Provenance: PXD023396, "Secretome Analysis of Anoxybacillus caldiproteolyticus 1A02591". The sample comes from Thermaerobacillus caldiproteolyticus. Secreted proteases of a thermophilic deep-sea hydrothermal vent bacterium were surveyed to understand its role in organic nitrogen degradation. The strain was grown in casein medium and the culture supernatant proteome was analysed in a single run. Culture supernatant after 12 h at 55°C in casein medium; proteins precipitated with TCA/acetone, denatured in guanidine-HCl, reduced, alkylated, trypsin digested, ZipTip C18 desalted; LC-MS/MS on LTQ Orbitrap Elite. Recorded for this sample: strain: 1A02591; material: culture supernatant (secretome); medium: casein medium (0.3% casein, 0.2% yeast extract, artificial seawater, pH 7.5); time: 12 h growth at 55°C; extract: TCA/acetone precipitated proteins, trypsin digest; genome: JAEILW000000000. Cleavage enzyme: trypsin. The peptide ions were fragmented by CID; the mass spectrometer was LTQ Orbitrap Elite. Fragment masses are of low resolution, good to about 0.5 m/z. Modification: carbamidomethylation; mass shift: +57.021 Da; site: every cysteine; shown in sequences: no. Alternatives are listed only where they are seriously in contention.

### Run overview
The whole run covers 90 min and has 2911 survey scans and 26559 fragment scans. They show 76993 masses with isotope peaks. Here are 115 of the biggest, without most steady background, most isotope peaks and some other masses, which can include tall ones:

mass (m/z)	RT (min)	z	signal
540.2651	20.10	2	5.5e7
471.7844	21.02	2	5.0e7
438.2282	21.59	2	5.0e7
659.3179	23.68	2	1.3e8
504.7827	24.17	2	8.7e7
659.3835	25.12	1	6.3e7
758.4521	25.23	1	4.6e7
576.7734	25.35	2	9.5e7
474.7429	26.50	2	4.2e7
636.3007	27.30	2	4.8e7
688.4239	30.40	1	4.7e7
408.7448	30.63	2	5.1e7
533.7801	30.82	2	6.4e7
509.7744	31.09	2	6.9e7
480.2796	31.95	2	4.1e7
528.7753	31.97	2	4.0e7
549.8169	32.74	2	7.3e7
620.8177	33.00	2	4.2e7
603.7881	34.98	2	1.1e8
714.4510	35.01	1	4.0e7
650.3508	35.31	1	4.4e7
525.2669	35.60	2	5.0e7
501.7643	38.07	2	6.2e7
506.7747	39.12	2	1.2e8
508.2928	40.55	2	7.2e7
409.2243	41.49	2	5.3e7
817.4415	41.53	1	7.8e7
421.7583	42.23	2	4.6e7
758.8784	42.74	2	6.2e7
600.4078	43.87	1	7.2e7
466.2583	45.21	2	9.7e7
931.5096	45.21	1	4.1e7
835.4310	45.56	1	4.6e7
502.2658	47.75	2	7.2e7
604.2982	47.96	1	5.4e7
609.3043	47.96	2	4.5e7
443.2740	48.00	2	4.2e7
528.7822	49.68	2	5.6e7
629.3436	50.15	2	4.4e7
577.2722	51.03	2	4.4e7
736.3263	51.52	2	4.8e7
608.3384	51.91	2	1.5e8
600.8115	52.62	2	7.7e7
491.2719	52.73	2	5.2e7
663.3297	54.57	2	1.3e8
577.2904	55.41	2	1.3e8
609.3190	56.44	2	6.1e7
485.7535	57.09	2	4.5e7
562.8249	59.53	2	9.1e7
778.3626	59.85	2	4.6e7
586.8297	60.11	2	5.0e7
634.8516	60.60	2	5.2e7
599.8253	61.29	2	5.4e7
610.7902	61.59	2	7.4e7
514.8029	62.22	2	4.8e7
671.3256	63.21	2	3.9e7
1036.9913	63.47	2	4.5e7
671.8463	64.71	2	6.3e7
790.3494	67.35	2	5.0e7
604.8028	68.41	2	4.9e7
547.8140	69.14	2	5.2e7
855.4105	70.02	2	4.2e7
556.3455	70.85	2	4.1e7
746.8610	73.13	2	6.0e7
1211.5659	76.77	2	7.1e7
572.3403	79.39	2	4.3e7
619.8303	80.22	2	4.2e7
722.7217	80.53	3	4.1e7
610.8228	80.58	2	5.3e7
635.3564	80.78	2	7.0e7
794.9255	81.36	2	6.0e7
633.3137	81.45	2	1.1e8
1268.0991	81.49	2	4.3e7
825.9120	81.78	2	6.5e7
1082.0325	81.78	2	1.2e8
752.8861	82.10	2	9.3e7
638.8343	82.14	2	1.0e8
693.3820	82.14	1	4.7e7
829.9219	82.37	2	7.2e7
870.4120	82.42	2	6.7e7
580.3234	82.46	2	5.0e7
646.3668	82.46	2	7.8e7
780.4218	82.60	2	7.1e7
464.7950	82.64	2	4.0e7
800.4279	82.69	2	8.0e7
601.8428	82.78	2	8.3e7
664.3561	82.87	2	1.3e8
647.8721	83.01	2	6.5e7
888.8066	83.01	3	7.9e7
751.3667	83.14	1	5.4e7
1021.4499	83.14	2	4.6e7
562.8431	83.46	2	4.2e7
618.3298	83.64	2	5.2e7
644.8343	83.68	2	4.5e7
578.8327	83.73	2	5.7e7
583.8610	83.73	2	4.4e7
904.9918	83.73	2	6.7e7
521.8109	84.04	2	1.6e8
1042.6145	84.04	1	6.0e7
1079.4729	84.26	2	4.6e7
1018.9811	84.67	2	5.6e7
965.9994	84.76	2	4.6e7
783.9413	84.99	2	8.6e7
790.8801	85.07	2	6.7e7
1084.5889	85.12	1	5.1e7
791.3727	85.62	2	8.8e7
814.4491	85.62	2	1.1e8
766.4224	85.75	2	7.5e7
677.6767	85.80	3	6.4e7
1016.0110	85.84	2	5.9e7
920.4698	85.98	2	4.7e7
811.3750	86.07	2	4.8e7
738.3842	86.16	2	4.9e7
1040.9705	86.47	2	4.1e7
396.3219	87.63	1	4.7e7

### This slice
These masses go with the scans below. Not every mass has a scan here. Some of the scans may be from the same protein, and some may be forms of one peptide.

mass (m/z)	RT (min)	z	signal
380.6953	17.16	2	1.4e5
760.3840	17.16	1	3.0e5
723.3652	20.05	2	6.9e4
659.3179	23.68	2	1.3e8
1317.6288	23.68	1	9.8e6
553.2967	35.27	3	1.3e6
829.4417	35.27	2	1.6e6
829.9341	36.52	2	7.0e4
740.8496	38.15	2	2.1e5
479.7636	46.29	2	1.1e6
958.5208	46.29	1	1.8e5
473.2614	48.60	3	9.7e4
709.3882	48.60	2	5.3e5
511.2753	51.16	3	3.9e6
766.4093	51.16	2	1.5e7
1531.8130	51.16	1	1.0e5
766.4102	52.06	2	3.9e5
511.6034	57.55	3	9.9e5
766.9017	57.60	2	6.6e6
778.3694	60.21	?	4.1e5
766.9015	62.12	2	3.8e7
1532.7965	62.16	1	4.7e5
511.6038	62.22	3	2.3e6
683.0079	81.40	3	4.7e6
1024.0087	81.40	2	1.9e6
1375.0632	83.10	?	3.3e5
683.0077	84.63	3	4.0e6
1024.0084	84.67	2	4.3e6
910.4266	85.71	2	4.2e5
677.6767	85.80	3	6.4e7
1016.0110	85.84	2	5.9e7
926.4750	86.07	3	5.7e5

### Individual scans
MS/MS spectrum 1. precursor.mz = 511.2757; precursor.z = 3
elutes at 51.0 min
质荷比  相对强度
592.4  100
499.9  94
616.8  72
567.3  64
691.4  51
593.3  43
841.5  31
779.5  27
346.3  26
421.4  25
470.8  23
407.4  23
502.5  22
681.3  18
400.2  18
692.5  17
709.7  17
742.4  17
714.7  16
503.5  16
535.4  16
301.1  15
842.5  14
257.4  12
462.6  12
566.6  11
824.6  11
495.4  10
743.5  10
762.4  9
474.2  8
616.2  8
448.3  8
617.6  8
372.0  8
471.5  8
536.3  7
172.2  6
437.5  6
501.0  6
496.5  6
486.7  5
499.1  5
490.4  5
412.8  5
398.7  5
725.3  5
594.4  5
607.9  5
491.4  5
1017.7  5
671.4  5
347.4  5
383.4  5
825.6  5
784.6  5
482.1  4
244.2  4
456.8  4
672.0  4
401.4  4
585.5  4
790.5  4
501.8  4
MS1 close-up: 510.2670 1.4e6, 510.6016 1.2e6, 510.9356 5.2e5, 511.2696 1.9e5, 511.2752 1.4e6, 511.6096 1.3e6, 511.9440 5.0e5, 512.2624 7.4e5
Fragment annotation: 244.2: y2 +PK; 535.4: y4 +YQ; 592.4: y5 +G; 691.4: y6 +V; 346.3: y6++; 790.5: y7 +V; 567.3: y10++ +VDK; 616.8: y11++ +V; 681.3: y12++ +E; 709.7: y13++ +G; 172.2: b2 +NG; 301.1: b3 +E; 400.2: b4 +V; 742.4: b7 +VDK; 841.5: b8 +V; 421.4: b8++; 470.8: b9++ +V; 401.4: b4 isotope; 536.3: y4 isotope; 593.3: y5 isotope; 692.5: y6 isotope; 743.5: b7 isotope; 842.5: b8 isotope
Match: NGEVVDKVVGYQPK
How sure: high, 99%
Other contenders: none close
From: Thioredoxin (HNR31_000484, A0A7V9Z462, Thermaerobacillus caldiproteolyticus)

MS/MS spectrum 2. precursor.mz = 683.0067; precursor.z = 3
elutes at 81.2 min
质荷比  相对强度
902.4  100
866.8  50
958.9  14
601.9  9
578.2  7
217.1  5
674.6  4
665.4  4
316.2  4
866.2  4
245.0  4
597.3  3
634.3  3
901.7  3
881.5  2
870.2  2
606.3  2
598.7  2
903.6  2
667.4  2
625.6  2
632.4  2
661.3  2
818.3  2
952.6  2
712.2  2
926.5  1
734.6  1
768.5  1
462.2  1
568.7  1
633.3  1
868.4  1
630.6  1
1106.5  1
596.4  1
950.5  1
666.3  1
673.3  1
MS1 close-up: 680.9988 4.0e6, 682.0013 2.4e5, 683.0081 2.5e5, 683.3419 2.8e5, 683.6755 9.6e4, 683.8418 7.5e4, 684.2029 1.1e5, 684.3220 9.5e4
Fragment annotation: 866.8: y15++; 578.2: y15+++; 902.4: y16++ +A; 601.9: y16+++; 958.9: y17++ +I; 245.0: b2 +MI; 316.2: b3 +A; 901.7: b16++; 217.1: a2
Match: MIAPVLEEVDQEM[Oxidation]GDKVK
How sure: fairly high, 90%
Other contenders: none close
From: Thioredoxin (HNR31_000484, A0A7V9Z462, Thermaerobacillus caldiproteolyticus)

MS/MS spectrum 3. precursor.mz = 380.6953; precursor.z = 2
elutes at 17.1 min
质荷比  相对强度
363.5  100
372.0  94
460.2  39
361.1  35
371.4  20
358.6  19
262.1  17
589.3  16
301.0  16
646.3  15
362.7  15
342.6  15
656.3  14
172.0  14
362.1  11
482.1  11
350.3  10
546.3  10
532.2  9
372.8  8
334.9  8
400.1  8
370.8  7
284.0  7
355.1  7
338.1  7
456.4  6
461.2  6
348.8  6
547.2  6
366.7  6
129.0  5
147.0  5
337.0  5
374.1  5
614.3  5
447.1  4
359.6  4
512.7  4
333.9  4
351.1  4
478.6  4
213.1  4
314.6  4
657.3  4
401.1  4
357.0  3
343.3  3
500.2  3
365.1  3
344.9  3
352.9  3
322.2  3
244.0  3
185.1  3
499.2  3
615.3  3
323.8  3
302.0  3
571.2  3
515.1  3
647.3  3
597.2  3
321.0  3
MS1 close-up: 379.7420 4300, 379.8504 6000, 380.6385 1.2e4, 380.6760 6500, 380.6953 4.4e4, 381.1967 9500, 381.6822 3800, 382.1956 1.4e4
Compared with scan 1, this peptide measures about 771.43 Da lighter. Recurring here: that scan's b2, b3 and b4.
Fragment annotation: 147.0: y1 +K; 262.1: y2 +D; 361.1: y3 +V; 460.2: y4 +V; 589.3: y5 +E; 646.3: y6 +G; 172.0: b2 +NG; 301.0: b3 +E; 400.1: b4 +V; 499.2: b5 +V; 614.3: b6 +D; 571.2: y5-H2O; 284.0: b3-NH3; 482.1: b5-NH3; 597.2: b6-NH3; 372.0: prec-H2O++; 362.1: y3 isotope; 461.2: y4 isotope; 647.3: y6 isotope
Match: NGEVVDK
How sure: high, 99%
Other contenders: none close
From: Thioredoxin (HNR31_000484, A0A7V9Z462, Thermaerobacillus caldiproteolyticus)

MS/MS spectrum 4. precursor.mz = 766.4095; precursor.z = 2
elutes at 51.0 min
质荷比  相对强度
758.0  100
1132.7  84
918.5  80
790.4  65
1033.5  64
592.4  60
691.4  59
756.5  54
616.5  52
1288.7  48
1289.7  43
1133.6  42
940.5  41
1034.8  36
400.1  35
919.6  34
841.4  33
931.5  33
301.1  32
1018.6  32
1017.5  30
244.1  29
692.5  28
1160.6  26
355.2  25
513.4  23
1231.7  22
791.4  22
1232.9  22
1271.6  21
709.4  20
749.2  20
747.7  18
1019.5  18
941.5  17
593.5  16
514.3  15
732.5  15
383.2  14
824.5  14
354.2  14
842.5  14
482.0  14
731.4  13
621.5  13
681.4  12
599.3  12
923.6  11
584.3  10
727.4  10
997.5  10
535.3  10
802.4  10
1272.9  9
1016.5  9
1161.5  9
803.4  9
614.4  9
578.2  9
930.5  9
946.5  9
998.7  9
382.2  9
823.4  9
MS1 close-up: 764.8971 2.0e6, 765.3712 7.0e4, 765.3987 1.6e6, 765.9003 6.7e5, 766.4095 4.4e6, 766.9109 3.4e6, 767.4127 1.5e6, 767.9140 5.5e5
The same neutral mass as scan 1, in a different charge state and at about the same time. Shared peaks include that scan's b8, y2, y4, y5, y6, y7, y11++ and y13++.
Fragment annotation: 244.1: y2 +PK; 535.3: y4 +YQ; 592.4: y5 +G; 691.4: y6 +V; 790.4: y7 +V; 918.5: y8 +K; 1033.5: y9 +D; 1132.7: y10 +V; 1231.7: y11 +V; 616.5: y11++; 709.4: y13++ +GE; 301.1: b3 +NGE; 400.1: b4 +V; 614.4: b6 +VD; 841.4: b8 +KV; 940.5: b9 +V; 997.5: b10 +G; 1160.6: b11 +Y; 1288.7: b12 +Q; 354.2: y3-H2O; 355.2: y3-NH3; 1016.5: y9-NH3; 382.2: b4-H2O; 383.2: b4-NH3; 823.4: b8-H2O; 824.5: b8-NH3; 1271.6: b12-NH3; 593.5: y5 isotope; 692.5: y6 isotope; 791.4: y7 isotope; 842.5: b8 isotope; 919.6: y8 isotope; 941.5: b9 isotope; 1133.6: y10 isotope; 1161.5: b11 isotope; 1232.9: y11 isotope; 1289.7: b12 isotope
Match: NGEVVDKVVGYQPK
How sure: high, 99%
Other contenders: none close
From: Thioredoxin (HNR31_000484, A0A7V9Z462, Thermaerobacillus caldiproteolyticus)

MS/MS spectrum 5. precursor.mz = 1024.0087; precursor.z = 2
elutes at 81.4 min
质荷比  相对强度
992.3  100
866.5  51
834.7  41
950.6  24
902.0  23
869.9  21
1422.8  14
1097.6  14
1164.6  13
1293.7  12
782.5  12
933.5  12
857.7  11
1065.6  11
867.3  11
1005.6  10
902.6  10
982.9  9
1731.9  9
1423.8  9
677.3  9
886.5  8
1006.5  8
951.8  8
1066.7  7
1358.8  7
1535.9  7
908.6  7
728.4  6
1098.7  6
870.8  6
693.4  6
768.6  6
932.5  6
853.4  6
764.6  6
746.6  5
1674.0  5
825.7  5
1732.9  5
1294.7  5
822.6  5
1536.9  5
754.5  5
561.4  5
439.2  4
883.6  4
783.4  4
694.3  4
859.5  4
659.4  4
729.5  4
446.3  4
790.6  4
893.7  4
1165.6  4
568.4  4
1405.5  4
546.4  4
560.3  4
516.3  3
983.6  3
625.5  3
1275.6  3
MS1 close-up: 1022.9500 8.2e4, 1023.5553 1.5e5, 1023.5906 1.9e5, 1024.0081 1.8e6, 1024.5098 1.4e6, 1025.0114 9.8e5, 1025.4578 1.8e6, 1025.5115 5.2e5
Fragment annotation: 546.4: y5; 693.4: y6 +M[Oxidation]; 822.6: y7 +E; 950.6: y8 +Q; 1065.6: y9 +D; 1164.6: y10 +V; 1293.7: y11 +E; 1422.8: y12 +E; 1535.9: y13 +L; 768.6: y13++; 1731.9: y15 +PV; 866.5: y15++; 625.5: b6; 754.5: b7 +E; 883.6: b8 +E; 1097.6: b10 +VD; 932.5: y8-H2O; 933.5: y8-NH3; 1275.6: y11-H2O; 857.7: y15-H2O++; 951.8: y8 isotope; 1066.7: y9 isotope; 1098.7: b10 isotope; 1165.6: y10 isotope; 1294.7: y11 isotope; 1423.8: y12 isotope; 1536.9: y13 isotope; 1732.9: y15 isotope
Match: MIAPVLEEVDQEM[Oxidation]GDKVK
How sure: high, 99%
Other contenders: none close
From: Thioredoxin (HNR31_000484, A0A7V9Z462, Thermaerobacillus caldiproteolyticus)

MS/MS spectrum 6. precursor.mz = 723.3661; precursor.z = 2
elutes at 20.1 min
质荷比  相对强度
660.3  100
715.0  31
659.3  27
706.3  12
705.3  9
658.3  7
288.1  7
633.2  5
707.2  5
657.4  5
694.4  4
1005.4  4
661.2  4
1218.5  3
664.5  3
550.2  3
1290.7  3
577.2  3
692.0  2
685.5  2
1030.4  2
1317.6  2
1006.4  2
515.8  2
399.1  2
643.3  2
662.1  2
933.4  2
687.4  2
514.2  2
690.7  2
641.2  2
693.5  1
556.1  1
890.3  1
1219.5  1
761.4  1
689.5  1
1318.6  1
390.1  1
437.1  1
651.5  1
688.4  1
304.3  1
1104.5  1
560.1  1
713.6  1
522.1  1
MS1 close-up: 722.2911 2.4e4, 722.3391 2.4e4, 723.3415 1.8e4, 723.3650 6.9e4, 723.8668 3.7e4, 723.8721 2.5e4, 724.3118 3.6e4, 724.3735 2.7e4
Fragment annotation: 1005.4: y9; 1218.5: y11 +NV; 1317.6: y12 +V; 659.3: y12++; 685.5: b6; 657.4: a6; 1006.4: y9 isotope; 1219.5: y11 isotope; 1318.6: y12 isotope
Match: KVNVDENQETAAK
How sure: high, 99%
Other contenders: none close
From: Thioredoxin (HNR31_000484, A0A7V9Z462, Thermaerobacillus caldiproteolyticus)

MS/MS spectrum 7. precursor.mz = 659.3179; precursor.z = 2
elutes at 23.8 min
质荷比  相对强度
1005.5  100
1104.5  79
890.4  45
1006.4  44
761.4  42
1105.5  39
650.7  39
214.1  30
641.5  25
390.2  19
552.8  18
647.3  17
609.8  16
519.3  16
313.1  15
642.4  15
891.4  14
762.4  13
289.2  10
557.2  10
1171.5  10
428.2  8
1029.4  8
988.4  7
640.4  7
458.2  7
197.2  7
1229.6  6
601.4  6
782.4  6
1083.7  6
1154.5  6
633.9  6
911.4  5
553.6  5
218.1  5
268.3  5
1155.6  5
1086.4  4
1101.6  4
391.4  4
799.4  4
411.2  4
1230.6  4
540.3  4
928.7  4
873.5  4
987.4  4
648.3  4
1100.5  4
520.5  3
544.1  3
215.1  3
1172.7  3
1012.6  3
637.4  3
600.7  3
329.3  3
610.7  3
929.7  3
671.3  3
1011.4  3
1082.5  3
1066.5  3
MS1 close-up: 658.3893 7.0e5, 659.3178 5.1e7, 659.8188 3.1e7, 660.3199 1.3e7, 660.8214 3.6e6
Fragment annotation: 218.1: y2 +AK; 289.2: y3 +A; 390.2: y4 +T; 519.3: y5 +E; 647.3: y6 +Q; 761.4: y7 +N; 890.4: y8 +E; 1005.5: y9 +D; 1104.5: y10 +V; 552.8: y10++; 609.8: y11++ +N; 214.1: b2 +VN; 313.1: b3 +V; 428.2: b4 +D; 557.2: b5 +E; 671.3: b6 +N; 799.4: b7 +Q; 1029.4: b9 +ET; 1100.5: b10 +A; 1171.5: b11 +A; 873.5: y8-NH3; 987.4: y9-H2O; 988.4: y9-NH3; 1086.4: y10-H2O; 197.2: b2-NH3; 411.2: b4-NH3; 540.3: b5-NH3; 782.4: b7-NH3; 911.4: b8-NH3; 1011.4: b9-H2O; 1082.5: b10-H2O; 1154.5: b11-NH3; 650.7: prec-H2O++; 391.4: y4 isotope; 648.3: y6 isotope; 762.4: y7 isotope; 891.4: y8 isotope; 1006.4: y9 isotope; 1105.5: y10 isotope; 1155.6: b11-NH3 isotope; 1172.7: b11 isotope
Match: VNVDENQETAAK
How sure: high, 99%
Other contenders: none close
From: Thioredoxin (HNR31_000484, A0A7V9Z462, Thermaerobacillus caldiproteolyticus)

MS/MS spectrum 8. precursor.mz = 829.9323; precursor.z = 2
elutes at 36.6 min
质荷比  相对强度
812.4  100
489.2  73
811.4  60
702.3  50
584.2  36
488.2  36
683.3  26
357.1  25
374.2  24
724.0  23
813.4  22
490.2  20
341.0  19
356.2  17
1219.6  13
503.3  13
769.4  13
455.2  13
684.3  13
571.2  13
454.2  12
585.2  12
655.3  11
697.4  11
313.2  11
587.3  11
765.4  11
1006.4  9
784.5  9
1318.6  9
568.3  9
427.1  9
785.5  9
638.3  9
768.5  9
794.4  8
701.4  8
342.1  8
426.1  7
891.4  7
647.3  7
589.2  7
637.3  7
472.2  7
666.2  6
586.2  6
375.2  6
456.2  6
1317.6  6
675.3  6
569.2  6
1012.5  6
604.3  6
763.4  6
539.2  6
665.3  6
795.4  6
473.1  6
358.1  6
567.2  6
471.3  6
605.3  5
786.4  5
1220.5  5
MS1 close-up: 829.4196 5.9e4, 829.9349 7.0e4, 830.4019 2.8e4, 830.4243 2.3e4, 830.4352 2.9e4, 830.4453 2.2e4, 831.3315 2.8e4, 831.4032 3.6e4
Fragment annotation: 647.3: y6; 891.4: y8 +EN[Deamidated]; 1006.4: y9 +D; 1219.6: y11 +NV; 1318.6: y12 +V; 724.0: y13++ +K; 341.0: b3 +IVK; 768.5: b7; 1012.5: b9 +EN[Deamidated]; 313.2: a3; 1220.5: y11 isotope
Match: IVKVNVDEN[Deamidated]QETAAK
How sure: low, 50%
Other contenders: none close
From: Thioredoxin (HNR31_000484, A0A7V9Z462, Thermaerobacillus caldiproteolyticus), if the peptide is right

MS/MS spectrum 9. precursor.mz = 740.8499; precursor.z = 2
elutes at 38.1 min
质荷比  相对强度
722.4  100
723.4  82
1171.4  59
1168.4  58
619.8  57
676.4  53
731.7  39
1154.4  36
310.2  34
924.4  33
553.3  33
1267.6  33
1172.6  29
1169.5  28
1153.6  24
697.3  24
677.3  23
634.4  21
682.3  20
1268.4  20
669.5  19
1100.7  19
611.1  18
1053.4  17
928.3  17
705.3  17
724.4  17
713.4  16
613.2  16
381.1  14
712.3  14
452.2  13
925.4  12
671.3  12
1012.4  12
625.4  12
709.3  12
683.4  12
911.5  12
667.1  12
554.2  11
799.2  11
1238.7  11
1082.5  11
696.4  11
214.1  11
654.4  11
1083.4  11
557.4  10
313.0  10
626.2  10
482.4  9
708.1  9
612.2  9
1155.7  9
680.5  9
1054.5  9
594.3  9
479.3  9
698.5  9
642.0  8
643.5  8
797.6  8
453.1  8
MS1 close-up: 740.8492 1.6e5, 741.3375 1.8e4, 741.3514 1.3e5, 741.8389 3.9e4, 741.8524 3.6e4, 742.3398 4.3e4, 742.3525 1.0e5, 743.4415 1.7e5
Compared with scan 7, the neutral mass is about 163.06 Da heavier. Recurring here: scan 7's b2, b3, b6, b7 and b11. Shifted by that mass: scan 7's y2 to 381.1 (y3 here), y3 to 452.2 (y4 here), y4 to 553.3 (y5 here), y5 to 682.3 (y6 here), y7 to 924.4 (y8 here).
Fragment annotation: 310.2: y2 +KY; 381.1: y3 +A; 452.2: y4 +A; 553.3: y5 +T; 682.3: y6 +E; 924.4: y8 +NQ; 1053.4: y9 +E; 1168.4: y10 +D; 1267.6: y11 +V; 634.4: y11++; 214.1: b2 +VN; 313.0: b3 +V; 671.3: b6 +DEN; 799.2: b7 +Q; 928.3: b8 +E; 1171.4: b11 +TAA; 1012.4: b9-NH3; 1082.5: b10-H2O; 1154.4: b11-NH3; 731.7: prec-H2O++; 554.2: y5 isotope; 683.4: y6 isotope; 925.4: y8 isotope; 1054.5: y9 isotope; 1169.5: y10 isotope; 1172.6: b11 isotope; 1268.4: y11 isotope
Match: VNVDENQETAAKY
How sure: high, 99%
Other contenders: none close
From: Thioredoxin (HNR31_000484, A0A7V9Z462, Thermaerobacillus caldiproteolyticus)

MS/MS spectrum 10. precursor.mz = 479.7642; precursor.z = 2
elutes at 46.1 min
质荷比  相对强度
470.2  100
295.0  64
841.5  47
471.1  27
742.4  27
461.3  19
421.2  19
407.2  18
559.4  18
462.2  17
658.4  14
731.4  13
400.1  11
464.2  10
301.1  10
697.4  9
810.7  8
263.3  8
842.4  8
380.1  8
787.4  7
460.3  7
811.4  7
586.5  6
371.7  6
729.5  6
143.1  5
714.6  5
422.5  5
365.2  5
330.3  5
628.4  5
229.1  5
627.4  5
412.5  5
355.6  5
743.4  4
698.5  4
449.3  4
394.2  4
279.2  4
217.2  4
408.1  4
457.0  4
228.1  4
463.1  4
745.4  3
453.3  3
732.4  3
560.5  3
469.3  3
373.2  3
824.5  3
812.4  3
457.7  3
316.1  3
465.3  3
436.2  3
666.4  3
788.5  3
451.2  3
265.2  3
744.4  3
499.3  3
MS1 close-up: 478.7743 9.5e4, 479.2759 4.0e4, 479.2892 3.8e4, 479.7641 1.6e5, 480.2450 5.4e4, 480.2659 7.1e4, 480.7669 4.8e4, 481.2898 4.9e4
Compared with scan 3, the neutral mass is about 198.14 Da heavier. Recurring here: that scan's b3, b4 and b5. Moved by the same mass: scan 3's y2 to 460.3 (y4 here), y3 to 559.4 (y5 here), y4 to 658.4 (y6 here), y5 to 787.4 (y7 here).
Fragment annotation: 217.2: y2 +VV; 460.3: y4 +DK; 559.4: y5 +V; 658.4: y6 +V; 787.4: y7 +E; 301.1: b3 +NGE; 400.1: b4 +V; 499.3: b5 +V; 742.4: b7 +DK; 841.5: b8 +V; 421.2: b8++; 824.5: b8-NH3; 560.5: y5 isotope; 743.4: b7 isotope; 788.5: y7 isotope; 842.4: b8 isotope
Match: NGEVVDKVV
How sure: high, 98%
Other contenders: none close
From: Thioredoxin (HNR31_000484, A0A7V9Z462, Thermaerobacillus caldiproteolyticus)

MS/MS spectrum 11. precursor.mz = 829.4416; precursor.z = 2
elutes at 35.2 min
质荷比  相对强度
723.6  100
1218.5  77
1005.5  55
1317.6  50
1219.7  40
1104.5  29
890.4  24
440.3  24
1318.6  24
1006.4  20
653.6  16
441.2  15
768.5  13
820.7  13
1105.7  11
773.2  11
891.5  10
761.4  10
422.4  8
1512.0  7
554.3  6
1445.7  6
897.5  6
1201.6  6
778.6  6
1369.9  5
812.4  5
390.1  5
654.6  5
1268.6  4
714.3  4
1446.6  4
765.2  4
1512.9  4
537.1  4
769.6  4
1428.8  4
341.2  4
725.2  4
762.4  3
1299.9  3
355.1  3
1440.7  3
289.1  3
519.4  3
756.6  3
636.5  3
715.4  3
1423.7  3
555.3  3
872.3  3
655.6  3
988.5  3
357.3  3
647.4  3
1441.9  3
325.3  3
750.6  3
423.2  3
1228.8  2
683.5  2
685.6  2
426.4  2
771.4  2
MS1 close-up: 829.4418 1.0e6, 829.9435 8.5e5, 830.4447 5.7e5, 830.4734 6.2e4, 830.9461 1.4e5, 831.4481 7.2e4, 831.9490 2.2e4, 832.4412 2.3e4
Compared with scan 6, the neutral mass is about 212.15 Da heavier. The peaks in common include that scan's y9, y11 and y12. Moved by the same mass: that scan's b6 to 897.5 (b8 here).
Fragment annotation: 289.1: y3 +AAK; 390.1: y4 +T; 519.4: y5 +E; 647.4: y6 +Q; 761.4: y7 +N; 890.4: y8 +E; 1005.5: y9 +D; 1104.5: y10 +V; 1218.5: y11 +N; 1317.6: y12 +V; 1445.7: y13 +K; 723.6: y13++; 773.2: y14++ +V; 341.2: b3 +IVK; 440.3: b4 +V; 554.3: b5 +N; 653.6: b6 +V; 768.5: b7 +D; 897.5: b8 +E; 1268.6: b11 +NQE; 1440.7: b13 +TA; 872.3: y8-H2O; 988.5: y9-NH3; 422.4: b4-H2O; 636.5: b6-NH3; 1423.7: b13-NH3; 820.7: prec-H2O++; 555.3: b5 isotope; 654.6: b6 isotope; 762.4: y7 isotope; 769.6: b7 isotope; 891.5: y8 isotope; 1006.4: y9 isotope; 1105.7: y10 isotope; 1219.7: y11 isotope; 1318.6: y12 isotope; 1441.9: b13 isotope; 1446.6: y13 isotope
Match: IVKVNVDENQETAAK
How sure: high, 99%
Other contenders: none close
From: Thioredoxin (HNR31_000484, A0A7V9Z462, Thermaerobacillus caldiproteolyticus)

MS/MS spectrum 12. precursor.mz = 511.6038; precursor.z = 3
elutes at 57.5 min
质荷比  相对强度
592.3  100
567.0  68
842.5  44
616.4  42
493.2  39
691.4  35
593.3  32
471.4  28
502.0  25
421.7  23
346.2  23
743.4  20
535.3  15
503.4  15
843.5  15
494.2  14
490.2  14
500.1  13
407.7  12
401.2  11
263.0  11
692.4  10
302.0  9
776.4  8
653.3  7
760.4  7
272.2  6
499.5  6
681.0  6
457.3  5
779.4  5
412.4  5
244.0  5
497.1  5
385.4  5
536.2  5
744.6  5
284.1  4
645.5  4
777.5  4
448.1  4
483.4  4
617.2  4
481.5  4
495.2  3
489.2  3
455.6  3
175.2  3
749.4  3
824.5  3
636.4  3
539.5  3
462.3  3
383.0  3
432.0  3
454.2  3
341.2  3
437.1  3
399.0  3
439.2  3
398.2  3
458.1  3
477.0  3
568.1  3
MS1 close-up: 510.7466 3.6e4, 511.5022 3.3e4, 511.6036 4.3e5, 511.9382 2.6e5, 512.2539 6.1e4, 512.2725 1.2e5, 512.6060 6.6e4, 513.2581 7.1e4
Against scan 1, the neutral mass is about 0.98 Da heavier. Recurring here: scan 1's b8++, y4, y5, y6, y6++, y10++, y11++ and y12++.
Fragment annotation: 535.3: y4; 592.3: y5 +G; 691.4: y6 +V; 346.2: y6++; 567.0: y10++; 616.4: y11++ +V; 681.0: y12++ +E; 302.0: b3 +N[Deamidated]GE; 401.2: b4 +V; 500.1: b5 +V; 743.4: b7 +DK; 842.5: b8 +V; 421.7: b8++; 471.4: b9++ +V; 645.5: b12++ +GYQ; 536.2: y4 isotope; 593.3: y5 isotope; 692.4: y6 isotope; 843.5: b8 isotope
Match: N[Deamidated]GEVVDKVVGYQPK
How sure: fairly high, 95%
Other contenders: none close
From: Thioredoxin (HNR31_000484, A0A7V9Z462, Thermaerobacillus caldiproteolyticus)

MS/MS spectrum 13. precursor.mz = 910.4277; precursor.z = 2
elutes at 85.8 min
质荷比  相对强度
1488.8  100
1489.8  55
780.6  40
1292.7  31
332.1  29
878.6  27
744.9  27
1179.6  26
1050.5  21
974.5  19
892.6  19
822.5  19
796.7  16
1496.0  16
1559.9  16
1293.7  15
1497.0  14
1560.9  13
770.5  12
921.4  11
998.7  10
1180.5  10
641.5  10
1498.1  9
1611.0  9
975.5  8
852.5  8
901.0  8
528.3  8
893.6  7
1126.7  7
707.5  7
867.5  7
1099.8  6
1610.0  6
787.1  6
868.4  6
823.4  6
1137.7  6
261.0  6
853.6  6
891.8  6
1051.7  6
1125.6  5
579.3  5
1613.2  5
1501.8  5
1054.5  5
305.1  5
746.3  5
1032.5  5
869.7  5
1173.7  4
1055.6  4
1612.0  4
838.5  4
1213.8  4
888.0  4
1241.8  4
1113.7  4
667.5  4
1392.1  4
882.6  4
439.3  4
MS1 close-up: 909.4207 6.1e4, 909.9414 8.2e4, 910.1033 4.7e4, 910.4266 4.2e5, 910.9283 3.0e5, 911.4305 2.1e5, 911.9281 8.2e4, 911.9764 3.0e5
Fragment annotation: 579.3: y5; 707.5: y6 +Q; 822.5: y7 +D; 921.4: y8 +V; 1050.5: y9 +E; 1179.6: y10 +E; 1292.7: y11 +L; 1488.8: y13 +PV; 744.9: y13++; 1559.9: y14 +A; 780.6: y14++; 332.1: b3 +M[Oxidation]IA; 528.3: b5 +PV; 641.5: b6 +L; 770.5: b7 +E; 998.7: b9 +EV; 1113.7: b10 +D; 1241.8: b11 +Q; 1501.8: b13 +EM; 1032.5: y9-H2O; 823.4: y7 isotope; 1180.5: y10 isotope; 1293.7: y11 isotope; 1489.8: y13 isotope; 1560.9: y14 isotope
Match: M[Oxidation]IAPVLEEVDQEMGDK
How sure: high, 99%
Other contenders: none close
From: Thioredoxin (HNR31_000484, A0A7V9Z462, Thermaerobacillus caldiproteolyticus)

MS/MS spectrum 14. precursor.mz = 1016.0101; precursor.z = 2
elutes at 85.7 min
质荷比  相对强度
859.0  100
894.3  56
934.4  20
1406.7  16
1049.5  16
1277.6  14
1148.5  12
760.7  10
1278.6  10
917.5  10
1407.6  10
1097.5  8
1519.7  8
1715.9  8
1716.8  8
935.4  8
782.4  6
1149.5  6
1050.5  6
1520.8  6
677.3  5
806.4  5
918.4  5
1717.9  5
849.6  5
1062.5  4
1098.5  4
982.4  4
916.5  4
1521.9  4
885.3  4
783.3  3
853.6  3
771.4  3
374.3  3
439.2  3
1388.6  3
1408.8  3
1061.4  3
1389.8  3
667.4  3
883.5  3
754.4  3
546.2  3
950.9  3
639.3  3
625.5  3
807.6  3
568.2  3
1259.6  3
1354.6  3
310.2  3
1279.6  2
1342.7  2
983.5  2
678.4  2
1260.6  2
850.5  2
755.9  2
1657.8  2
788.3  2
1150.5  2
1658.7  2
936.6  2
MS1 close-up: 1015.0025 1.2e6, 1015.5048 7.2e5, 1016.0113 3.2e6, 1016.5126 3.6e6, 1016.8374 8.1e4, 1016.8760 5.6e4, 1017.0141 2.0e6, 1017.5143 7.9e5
Against scan 5, this peptide measures about 16.00 Da lighter. Recurring here: that scan's b6, b7, b8, b10 and y5. Shifted by that mass: that scan's y6 to 677.3, y7 to 806.4, y8 to 934.4, y9 to 1049.5, y10 to 1148.5.
Fragment annotation: 374.3: y3 +KVK; 546.2: y5 +GD; 677.3: y6 +M; 806.4: y7 +E; 934.4: y8 +Q; 1049.5: y9 +D; 1148.5: y10 +V; 1277.6: y11 +E; 639.3: y11++; 1406.7: y12 +E; 1519.7: y13 +L; 760.7: y13++; 1715.9: y15 +PV; 894.3: y16++ +A; 625.5: b6; 754.4: b7 +E; 883.5: b8 +E; 982.4: b9 +V; 1097.5: b10 +D; 1354.6: b12 +QE; 1657.8: b15 +MGD; 788.3: y7-H2O; 916.5: y8-H2O; 917.5: y8-NH3; 1259.6: y11-H2O; 1388.6: y12-H2O; 678.4: y6 isotope; 807.6: y7 isotope; 918.4: y8-NH3 isotope; 935.4: y8 isotope; 983.5: b9 isotope; 1050.5: y9 isotope; 1098.5: b10 isotope; 1149.5: y10 isotope; 1278.6: y11 isotope; 1389.8: y12-H2O isotope; 1407.6: y12 isotope; 1520.8: y13 isotope; 1658.7: b15 isotope; 1716.8: y15 isotope
Match: MIAPVLEEVDQEMGDKVK
How sure: high, 99%
Other contenders: none close
From: Thioredoxin (HNR31_000484, A0A7V9Z462, Thermaerobacillus caldiproteolyticus)

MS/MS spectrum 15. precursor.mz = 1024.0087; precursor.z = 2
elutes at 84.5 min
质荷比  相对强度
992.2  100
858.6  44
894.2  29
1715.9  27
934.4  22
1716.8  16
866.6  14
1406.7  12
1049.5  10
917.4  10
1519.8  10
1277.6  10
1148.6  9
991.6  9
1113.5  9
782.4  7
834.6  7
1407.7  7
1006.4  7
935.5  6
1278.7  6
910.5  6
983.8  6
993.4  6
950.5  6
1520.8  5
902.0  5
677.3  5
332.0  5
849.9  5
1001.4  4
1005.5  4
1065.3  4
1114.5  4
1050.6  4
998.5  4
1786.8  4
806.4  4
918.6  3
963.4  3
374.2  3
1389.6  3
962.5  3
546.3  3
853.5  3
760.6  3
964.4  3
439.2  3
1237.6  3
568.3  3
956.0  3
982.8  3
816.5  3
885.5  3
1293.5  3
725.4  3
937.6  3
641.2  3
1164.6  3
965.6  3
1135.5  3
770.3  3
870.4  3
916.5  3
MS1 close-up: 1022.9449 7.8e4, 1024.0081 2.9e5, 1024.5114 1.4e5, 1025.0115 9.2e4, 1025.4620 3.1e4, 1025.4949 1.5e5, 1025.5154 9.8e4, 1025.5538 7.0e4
Relative to scan 14, this peptide measures about 16.00 Da heavier. Shared peaks include that scan's y9, y10, y11, y12, y13, y13++, y15 and y16++. Shifted by that mass: that scan's b7 to 770.3, b9 to 998.5, b10 to 1113.5.
Fragment annotation: 374.2: y3 +KVK; 546.3: y5 +GD; 677.3: y6 +M; 806.4: y7 +E; 934.4: y8 +Q; 1049.5: y9 +D; 1148.6: y10 +V; 1277.6: y11 +E; 1406.7: y12 +E; 1519.8: y13 +L; 760.6: y13++; 1715.9: y15 +PV; 858.6: y15++; 1786.8: y16 +A; 894.2: y16++; 950.5: y17++ +I; 332.0: b3 +M[Oxidation]IA; 770.3: b7; 998.5: b9 +EV; 1113.5: b10 +D; 916.5: y8-H2O; 917.4: y8-NH3; 1389.6: y12-NH3; 935.5: y8 isotope; 1050.6: y9 isotope; 1114.5: b10 isotope; 1278.7: y11 isotope; 1407.7: y12 isotope; 1520.8: y13 isotope; 1716.8: y15 isotope
Match: M[Oxidation]IAPVLEEVDQEMGDKVK
How sure: high, 99%
Other contenders: none close
From: Thioredoxin (HNR31_000484, A0A7V9Z462, Thermaerobacillus caldiproteolyticus)

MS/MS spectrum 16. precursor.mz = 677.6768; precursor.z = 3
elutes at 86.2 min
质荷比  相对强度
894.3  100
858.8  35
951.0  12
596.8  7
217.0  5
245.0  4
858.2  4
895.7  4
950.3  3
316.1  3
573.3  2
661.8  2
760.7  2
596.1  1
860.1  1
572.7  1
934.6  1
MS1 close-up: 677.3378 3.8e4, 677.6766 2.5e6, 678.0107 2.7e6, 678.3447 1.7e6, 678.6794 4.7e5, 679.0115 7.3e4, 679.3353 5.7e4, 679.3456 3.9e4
Relative to scan 2, the neutral mass is about 15.99 Da lighter. The peaks in common include that scan's b2 and b3. Moved by the same mass, divided by the ion's charge: scan 2's y15++ to 858.8, y16++ to 894.3, y17++ to 951.0.
Fragment annotation: 858.8: y15++; 894.3: y16++ +A; 951.0: y17++ +I; 245.0: b2 +MI; 316.1: b3 +A; 217.0: a2
Match: MIAPVLEEVDQEMGDKVK
How sure: fairly high, 90%
Other contenders: none close
From: Thioredoxin (HNR31_000484, A0A7V9Z462, Thermaerobacillus caldiproteolyticus)

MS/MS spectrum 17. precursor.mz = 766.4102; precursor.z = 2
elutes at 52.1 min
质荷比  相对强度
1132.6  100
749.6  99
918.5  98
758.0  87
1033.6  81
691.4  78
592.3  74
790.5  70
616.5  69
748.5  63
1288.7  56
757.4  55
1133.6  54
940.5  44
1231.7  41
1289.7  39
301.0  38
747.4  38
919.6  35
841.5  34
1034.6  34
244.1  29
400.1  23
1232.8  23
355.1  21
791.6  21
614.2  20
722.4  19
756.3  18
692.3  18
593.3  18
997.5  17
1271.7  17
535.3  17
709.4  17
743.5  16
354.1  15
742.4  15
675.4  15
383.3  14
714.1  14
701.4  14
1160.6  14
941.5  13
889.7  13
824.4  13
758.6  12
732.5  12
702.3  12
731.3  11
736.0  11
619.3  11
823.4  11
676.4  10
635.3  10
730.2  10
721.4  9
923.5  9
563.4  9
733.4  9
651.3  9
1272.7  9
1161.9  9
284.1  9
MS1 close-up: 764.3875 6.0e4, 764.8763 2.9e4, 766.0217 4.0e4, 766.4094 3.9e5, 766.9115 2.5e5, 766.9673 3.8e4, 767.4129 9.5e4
The same neutral mass as scan 1, in a different charge state. The peaks in common include that scan's b8, y2, y4, y5, y6, y7, y11++ and y13++.
Fragment annotation: 244.1: y2 +PK; 535.3: y4 +YQ; 592.3: y5 +G; 691.4: y6 +V; 790.5: y7 +V; 918.5: y8 +K; 1033.6: y9 +D; 1132.6: y10 +V; 1231.7: y11 +V; 616.5: y11++; 709.4: y13++ +GE; 301.0: b3 +NGE; 400.1: b4 +V; 614.2: b6 +VD; 742.4: b7 +K; 841.5: b8 +V; 940.5: b9 +V; 997.5: b10 +G; 1160.6: b11 +Y; 1288.7: b12 +Q; 354.1: y3-H2O; 284.1: b3-NH3; 383.3: b4-NH3; 823.4: b8-H2O; 824.4: b8-NH3; 923.5: b9-NH3; 1271.7: b12-NH3; 757.4: prec-H2O++; 593.3: y5 isotope; 692.3: y6 isotope; 791.6: y7 isotope; 919.6: y8 isotope; 941.5: b9 isotope; 1034.6: y9 isotope; 1133.6: y10 isotope; 1232.8: y11 isotope; 1272.7: b12-NH3 isotope; 1289.7: b12 isotope
Match: NGEVVDKVVGYQPK
How sure: high, 99%
Other contenders: none close
From: Thioredoxin (HNR31_000484, A0A7V9Z462, Thermaerobacillus caldiproteolyticus)

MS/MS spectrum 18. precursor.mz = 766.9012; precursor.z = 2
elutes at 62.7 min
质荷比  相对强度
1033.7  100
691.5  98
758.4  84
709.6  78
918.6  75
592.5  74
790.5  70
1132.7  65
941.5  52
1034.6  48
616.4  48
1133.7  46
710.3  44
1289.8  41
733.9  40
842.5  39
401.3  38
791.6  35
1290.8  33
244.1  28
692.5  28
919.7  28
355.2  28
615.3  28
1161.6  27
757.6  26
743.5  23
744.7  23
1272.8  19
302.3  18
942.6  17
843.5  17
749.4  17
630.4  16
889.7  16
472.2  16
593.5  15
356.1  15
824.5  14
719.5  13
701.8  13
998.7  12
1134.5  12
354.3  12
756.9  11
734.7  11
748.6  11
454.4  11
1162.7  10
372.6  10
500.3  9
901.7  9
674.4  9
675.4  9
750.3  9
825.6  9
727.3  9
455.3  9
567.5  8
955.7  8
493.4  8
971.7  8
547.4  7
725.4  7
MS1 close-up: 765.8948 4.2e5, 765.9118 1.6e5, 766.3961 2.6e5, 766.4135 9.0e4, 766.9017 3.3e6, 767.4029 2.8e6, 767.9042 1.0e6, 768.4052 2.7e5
Same neutral mass as scan 12, at another charge, but 5 min later. Recurring here: that scan's b3, b4, b5, b7, b8, y5, y6 and y11++.
Fragment annotation: 244.1: y2 +PK; 592.5: y5 +GYQ; 691.5: y6 +V; 790.5: y7 +V; 918.6: y8 +K; 1033.7: y9 +D; 1132.7: y10 +V; 616.4: y11++ +V; 709.6: y13++ +GE; 302.3: b3 +N[Deamidated]GE; 401.3: b4 +V; 500.3: b5 +V; 615.3: b6 +D; 743.5: b7 +K; 842.5: b8 +V; 941.5: b9 +V; 998.7: b10 +G; 1161.6: b11 +Y; 1289.8: b12 +Q; 354.3: y3-H2O; 355.2: y3-NH3; 674.4: y6-NH3; 725.4: b7-H2O; 824.5: b8-H2O; 472.2: a5; 593.5: y5 isotope; 692.5: y6 isotope; 791.6: y7 isotope; 825.6: b8-H2O isotope; 843.5: b8 isotope; 919.7: y8 isotope; 942.6: b9 isotope; 1034.6: y9 isotope; 1133.7: y10 isotope; 1162.7: b11 isotope; 1290.8: b12 isotope
Match: N[Deamidated]GEVVDKVVGYQPK
How sure: high, 98%
Other contenders: none close
From: Thioredoxin (HNR31_000484, A0A7V9Z462, Thermaerobacillus caldiproteolyticus)

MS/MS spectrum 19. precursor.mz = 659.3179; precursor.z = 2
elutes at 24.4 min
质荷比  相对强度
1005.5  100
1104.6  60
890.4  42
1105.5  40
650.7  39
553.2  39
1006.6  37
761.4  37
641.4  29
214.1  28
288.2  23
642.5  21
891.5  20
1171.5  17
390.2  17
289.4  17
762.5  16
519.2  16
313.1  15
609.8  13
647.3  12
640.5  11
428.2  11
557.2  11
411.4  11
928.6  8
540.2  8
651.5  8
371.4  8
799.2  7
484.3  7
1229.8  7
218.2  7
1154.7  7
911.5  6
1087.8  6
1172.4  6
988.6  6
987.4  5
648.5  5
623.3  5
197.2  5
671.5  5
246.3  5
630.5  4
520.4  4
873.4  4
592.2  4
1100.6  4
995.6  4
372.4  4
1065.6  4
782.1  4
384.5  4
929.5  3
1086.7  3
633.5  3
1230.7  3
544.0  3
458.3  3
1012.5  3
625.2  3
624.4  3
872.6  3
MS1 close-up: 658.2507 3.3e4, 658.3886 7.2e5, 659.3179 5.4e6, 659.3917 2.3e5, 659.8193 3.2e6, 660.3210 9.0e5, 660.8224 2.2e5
Same precursor as scan 7. The peaks in common include that scan's y5, y6, y7, y8, y9, y10, y10++ and y11++.
Fragment annotation: 218.2: y2 +AK; 390.2: y4 +TA; 519.2: y5 +E; 647.3: y6 +Q; 761.4: y7 +N; 890.4: y8 +E; 1005.5: y9 +D; 1104.6: y10 +V; 553.2: y10++; 609.8: y11++ +N; 214.1: b2 +VN; 313.1: b3 +V; 428.2: b4 +D; 557.2: b5 +E; 928.6: b8 +NQE; 1100.6: b10 +TA; 1171.5: b11 +A; 873.4: y8-NH3; 987.4: y9-H2O; 197.2: b2-NH3; 540.2: b5-NH3; 911.5: b8-NH3; 1012.5: b9-NH3; 650.7: prec-H2O++; 520.4: y5 isotope; 648.5: y6 isotope; 762.5: y7 isotope; 891.5: y8 isotope; 929.5: b8 isotope; 1006.6: y9 isotope; 1105.5: y10 isotope; 1172.4: b11 isotope
Match: VNVDENQETAAK
How sure: high, 99%
Other contenders: none close
From: Thioredoxin (HNR31_000484, A0A7V9Z462, Thermaerobacillus caldiproteolyticus)

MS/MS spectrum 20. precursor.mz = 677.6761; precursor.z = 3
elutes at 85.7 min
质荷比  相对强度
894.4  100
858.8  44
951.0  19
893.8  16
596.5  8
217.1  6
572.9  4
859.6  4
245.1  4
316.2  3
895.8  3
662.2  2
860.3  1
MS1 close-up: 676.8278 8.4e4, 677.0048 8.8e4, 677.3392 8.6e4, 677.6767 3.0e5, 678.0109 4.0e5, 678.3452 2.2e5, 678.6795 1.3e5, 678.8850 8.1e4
The same precursor as scan 16. The peaks in common include that scan's b2, b3, y15++, y16++ and y17++.
Fragment annotation: 858.8: y15++; 572.9: y15+++; 894.4: y16++ +A; 596.5: y16+++; 951.0: y17++ +I; 245.1: b2 +MI; 316.2: b3 +A; 217.1: a2
Match: MIAPVLEEVDQEMGDKVK
How sure: low, 60%
Other contenders: none close
From: Thioredoxin (HNR31_000484, A0A7V9Z462, Thermaerobacillus caldiproteolyticus), if the peptide is right

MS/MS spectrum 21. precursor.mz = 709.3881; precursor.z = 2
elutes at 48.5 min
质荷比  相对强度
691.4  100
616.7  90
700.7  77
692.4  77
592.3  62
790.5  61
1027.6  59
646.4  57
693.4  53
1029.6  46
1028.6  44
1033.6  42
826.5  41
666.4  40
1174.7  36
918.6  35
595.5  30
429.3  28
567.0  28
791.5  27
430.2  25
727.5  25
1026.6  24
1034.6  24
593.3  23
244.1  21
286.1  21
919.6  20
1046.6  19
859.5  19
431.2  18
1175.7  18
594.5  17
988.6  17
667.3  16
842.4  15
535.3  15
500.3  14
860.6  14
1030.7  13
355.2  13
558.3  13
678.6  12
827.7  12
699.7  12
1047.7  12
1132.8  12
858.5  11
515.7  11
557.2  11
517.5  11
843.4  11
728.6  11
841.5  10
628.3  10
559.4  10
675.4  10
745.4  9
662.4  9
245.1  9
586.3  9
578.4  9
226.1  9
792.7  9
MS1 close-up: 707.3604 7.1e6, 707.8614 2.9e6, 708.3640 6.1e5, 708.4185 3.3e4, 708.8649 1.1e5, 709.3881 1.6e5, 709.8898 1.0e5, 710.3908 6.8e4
Compared with scan 4, the neutral mass is about 114.04 Da lighter. The peaks in common include that scan's y4, y5, y6, y7, y8, y9, y10 and y11++. Shifted by that mass: scan 4's b4 to 286.1 (b3 here), b6 to 500.3 (b5 here), b8 to 727.5 (b7 here), b9 to 826.5 (b8 here), b11 to 1046.6 (b10 here).
Fragment annotation: 244.1: y2 +PK; 535.3: y4 +YQ; 592.3: y5 +G; 691.4: y6 +V; 790.5: y7 +V; 918.6: y8 +K; 1033.6: y9 +D; 1132.8: y10 +V; 567.0: y10++; 616.7: y11++ +V; 286.1: b3 +GEV; 500.3: b5 +VD; 628.3: b6 +K; 727.5: b7 +V; 826.5: b8 +V; 1046.6: b10 +GY; 1174.7: b11 +Q; 355.2: y3-NH3; 700.7: prec-H2O++; 593.3: y5 isotope; 728.6: b7 isotope; 791.5: y7 isotope; 827.7: b8 isotope; 919.6: y8 isotope; 1034.6: y9 isotope; 1047.7: b10 isotope; 1175.7: b11 isotope
Match: GEVVDKVVGYQPK
How sure: high, 99%
Other contenders: none close
From: Thioredoxin (HNR31_000484, A0A7V9Z462, Thermaerobacillus caldiproteolyticus)

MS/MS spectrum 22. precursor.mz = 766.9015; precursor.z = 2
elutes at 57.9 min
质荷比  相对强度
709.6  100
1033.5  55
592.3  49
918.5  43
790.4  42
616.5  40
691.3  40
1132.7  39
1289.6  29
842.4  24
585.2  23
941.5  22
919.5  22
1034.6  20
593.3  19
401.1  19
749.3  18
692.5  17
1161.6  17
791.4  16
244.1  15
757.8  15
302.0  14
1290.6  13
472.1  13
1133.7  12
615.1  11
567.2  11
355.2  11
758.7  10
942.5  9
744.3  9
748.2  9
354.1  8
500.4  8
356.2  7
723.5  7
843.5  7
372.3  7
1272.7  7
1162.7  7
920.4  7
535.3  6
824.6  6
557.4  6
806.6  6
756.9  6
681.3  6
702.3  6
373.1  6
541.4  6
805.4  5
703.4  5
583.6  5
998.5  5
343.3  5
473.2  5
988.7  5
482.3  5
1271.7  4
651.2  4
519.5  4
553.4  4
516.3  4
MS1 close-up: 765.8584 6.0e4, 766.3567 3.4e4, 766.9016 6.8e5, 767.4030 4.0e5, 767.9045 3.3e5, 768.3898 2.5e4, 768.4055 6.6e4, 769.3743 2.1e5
Same precursor as scan 18, but 5 min earlier. Shared peaks include scan 18's y5, y6, y7, y8, y9, y10, y11++ and y13++.
Fragment annotation: 244.1: y2 +PK; 535.3: y4 +YQ; 592.3: y5 +G; 691.3: y6 +V; 790.4: y7 +V; 918.5: y8 +K; 1033.5: y9 +D; 1132.7: y10 +V; 616.5: y11++ +V; 709.6: y13++ +GE; 302.0: b3 +N[Deamidated]GE; 401.1: b4 +V; 615.1: b6 +VD; 842.4: b8 +KV; 941.5: b9 +V; 998.5: b10 +G; 1161.6: b11 +Y; 1289.6: b12 +Q; 354.1: y3-H2O; 355.2: y3-NH3; 482.3: b5-H2O; 1272.7: b12-NH3; 472.1: a5; 757.8: prec-H2O++; 593.3: y5 isotope; 692.5: y6 isotope; 791.4: y7 isotope; 843.5: b8 isotope; 919.5: y8 isotope; 942.5: b9 isotope; 1034.6: y9 isotope; 1133.7: y10 isotope; 1162.7: b11 isotope; 1290.6: b12 isotope
Match: N[Deamidated]GEVVDKVVGYQPK
How sure: high, 98%
Other contenders: none close
From: Thioredoxin (HNR31_000484, A0A7V9Z462, Thermaerobacillus caldiproteolyticus)

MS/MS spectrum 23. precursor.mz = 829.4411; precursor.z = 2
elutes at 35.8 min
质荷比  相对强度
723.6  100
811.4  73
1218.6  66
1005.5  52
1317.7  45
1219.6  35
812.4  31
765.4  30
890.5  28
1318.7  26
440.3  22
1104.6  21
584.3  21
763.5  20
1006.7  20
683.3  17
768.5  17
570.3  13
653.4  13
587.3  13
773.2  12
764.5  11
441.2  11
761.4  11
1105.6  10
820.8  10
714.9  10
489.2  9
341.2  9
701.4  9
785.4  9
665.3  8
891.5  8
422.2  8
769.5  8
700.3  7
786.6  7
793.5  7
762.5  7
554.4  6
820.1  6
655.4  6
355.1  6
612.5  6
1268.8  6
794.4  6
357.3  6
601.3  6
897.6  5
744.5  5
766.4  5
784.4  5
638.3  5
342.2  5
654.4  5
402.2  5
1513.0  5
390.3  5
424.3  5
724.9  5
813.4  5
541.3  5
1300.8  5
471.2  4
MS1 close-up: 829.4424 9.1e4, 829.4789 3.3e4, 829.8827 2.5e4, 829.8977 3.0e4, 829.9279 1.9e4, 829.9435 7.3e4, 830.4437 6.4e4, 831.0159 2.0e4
The same precursor as scan 11. The peaks in common include that scan's y7, y8, y9, y10, y11, y12, y13++ and y14++.
Fragment annotation: 390.3: y4; 761.4: y7 +NQE; 890.5: y8 +E; 1005.5: y9 +D; 1104.6: y10 +V; 1218.6: y11 +N; 1317.7: y12 +V; 723.6: y13++ +K; 773.2: y14++ +V; 341.2: b3 +IVK; 440.3: b4 +V; 554.4: b5 +N; 653.4: b6 +V; 768.5: b7 +D; 897.6: b8 +E; 570.3: b10++ +NQ; 1268.8: b11 +E; 744.5: y7-NH3; 1300.8: y12-NH3; 422.2: b4-H2O; 820.8: prec-H2O++; 654.4: b6 isotope; 762.5: y7 isotope; 769.5: b7 isotope; 891.5: y8 isotope; 1006.7: y9 isotope; 1105.6: y10 isotope; 1219.6: y11 isotope; 1318.7: y12 isotope
Match: IVKVNVDENQETAAK
How sure: high, 99%
Other contenders: none close
From: Thioredoxin (HNR31_000484, A0A7V9Z462, Thermaerobacillus caldiproteolyticus)

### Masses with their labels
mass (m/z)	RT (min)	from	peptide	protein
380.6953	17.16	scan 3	NGEVVDK	Thioredoxin (A0A7V9Z462)
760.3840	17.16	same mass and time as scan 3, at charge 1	NGEVVDK	Thioredoxin (A0A7V9Z462)
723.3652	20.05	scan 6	KVNVDENQETAAK	Thioredoxin (A0A7V9Z462)
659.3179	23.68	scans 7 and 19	VNVDENQETAAK	Thioredoxin (A0A7V9Z462)
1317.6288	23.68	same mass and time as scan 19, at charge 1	VNVDENQETAAK	Thioredoxin (A0A7V9Z462)
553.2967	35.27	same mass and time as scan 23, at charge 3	IVKVNVDENQETAAK	Thioredoxin (A0A7V9Z462)
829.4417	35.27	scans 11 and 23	IVKVNVDENQETAAK	Thioredoxin (A0A7V9Z462)
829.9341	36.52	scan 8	IVKVNVDEN[Deamidated]QETAAK (uncertain)	Thioredoxin (A0A7V9Z462), if the peptide is right
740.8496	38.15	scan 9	VNVDENQETAAKY	Thioredoxin (A0A7V9Z462)
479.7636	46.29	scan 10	NGEVVDKVV	Thioredoxin (A0A7V9Z462)
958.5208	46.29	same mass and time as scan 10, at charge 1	NGEVVDKVV	Thioredoxin (A0A7V9Z462)
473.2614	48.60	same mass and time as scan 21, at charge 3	GEVVDKVVGYQPK	Thioredoxin (A0A7V9Z462)
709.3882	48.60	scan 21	GEVVDKVVGYQPK	Thioredoxin (A0A7V9Z462)
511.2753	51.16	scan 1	NGEVVDKVVGYQPK	Thioredoxin (A0A7V9Z462)
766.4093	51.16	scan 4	NGEVVDKVVGYQPK	Thioredoxin (A0A7V9Z462)
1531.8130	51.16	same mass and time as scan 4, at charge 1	NGEVVDKVVGYQPK	Thioredoxin (A0A7V9Z462)
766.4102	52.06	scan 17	NGEVVDKVVGYQPK	Thioredoxin (A0A7V9Z462)
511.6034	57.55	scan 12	N[Deamidated]GEVVDKVVGYQPK	Thioredoxin (A0A7V9Z462)
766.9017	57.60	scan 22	N[Deamidated]GEVVDKVVGYQPK	Thioredoxin (A0A7V9Z462)
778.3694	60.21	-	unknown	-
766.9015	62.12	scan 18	N[Deamidated]GEVVDKVVGYQPK	Thioredoxin (A0A7V9Z462)
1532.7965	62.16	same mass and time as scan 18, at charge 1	N[Deamidated]GEVVDKVVGYQPK	Thioredoxin (A0A7V9Z462)
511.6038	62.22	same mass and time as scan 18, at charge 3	N[Deamidated]GEVVDKVVGYQPK	Thioredoxin (A0A7V9Z462)
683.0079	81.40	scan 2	MIAPVLEEVDQEM[Oxidation]GDKVK	Thioredoxin (A0A7V9Z462)
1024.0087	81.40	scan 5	MIAPVLEEVDQEM[Oxidation]GDKVK	Thioredoxin (A0A7V9Z462)
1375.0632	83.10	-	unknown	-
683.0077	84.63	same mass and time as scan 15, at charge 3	M[Oxidation]IAPVLEEVDQEMGDKVK	Thioredoxin (A0A7V9Z462)
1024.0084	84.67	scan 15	M[Oxidation]IAPVLEEVDQEMGDKVK	Thioredoxin (A0A7V9Z462)
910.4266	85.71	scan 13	M[Oxidation]IAPVLEEVDQEMGDK	Thioredoxin (A0A7V9Z462)
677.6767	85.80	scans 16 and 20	MIAPVLEEVDQEMGDKVK	Thioredoxin (A0A7V9Z462)
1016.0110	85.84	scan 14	MIAPVLEEVDQEMGDKVK	Thioredoxin (A0A7V9Z462)
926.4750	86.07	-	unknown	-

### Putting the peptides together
- Scans 1, 2, 3, 4, 5, 6, 7, 9, 10, 11, 12, 13, 14, 15, 16, 17, 18, 19, 21, 22 and 23: 10 peptides of Thioredoxin (HNR31_000484, A0A7V9Z462, Thermaerobacillus caldiproteolyticus). These scans cover residues 34-67 and 80-93 of its 104 residues. Scans 8 and 20 may belong here too.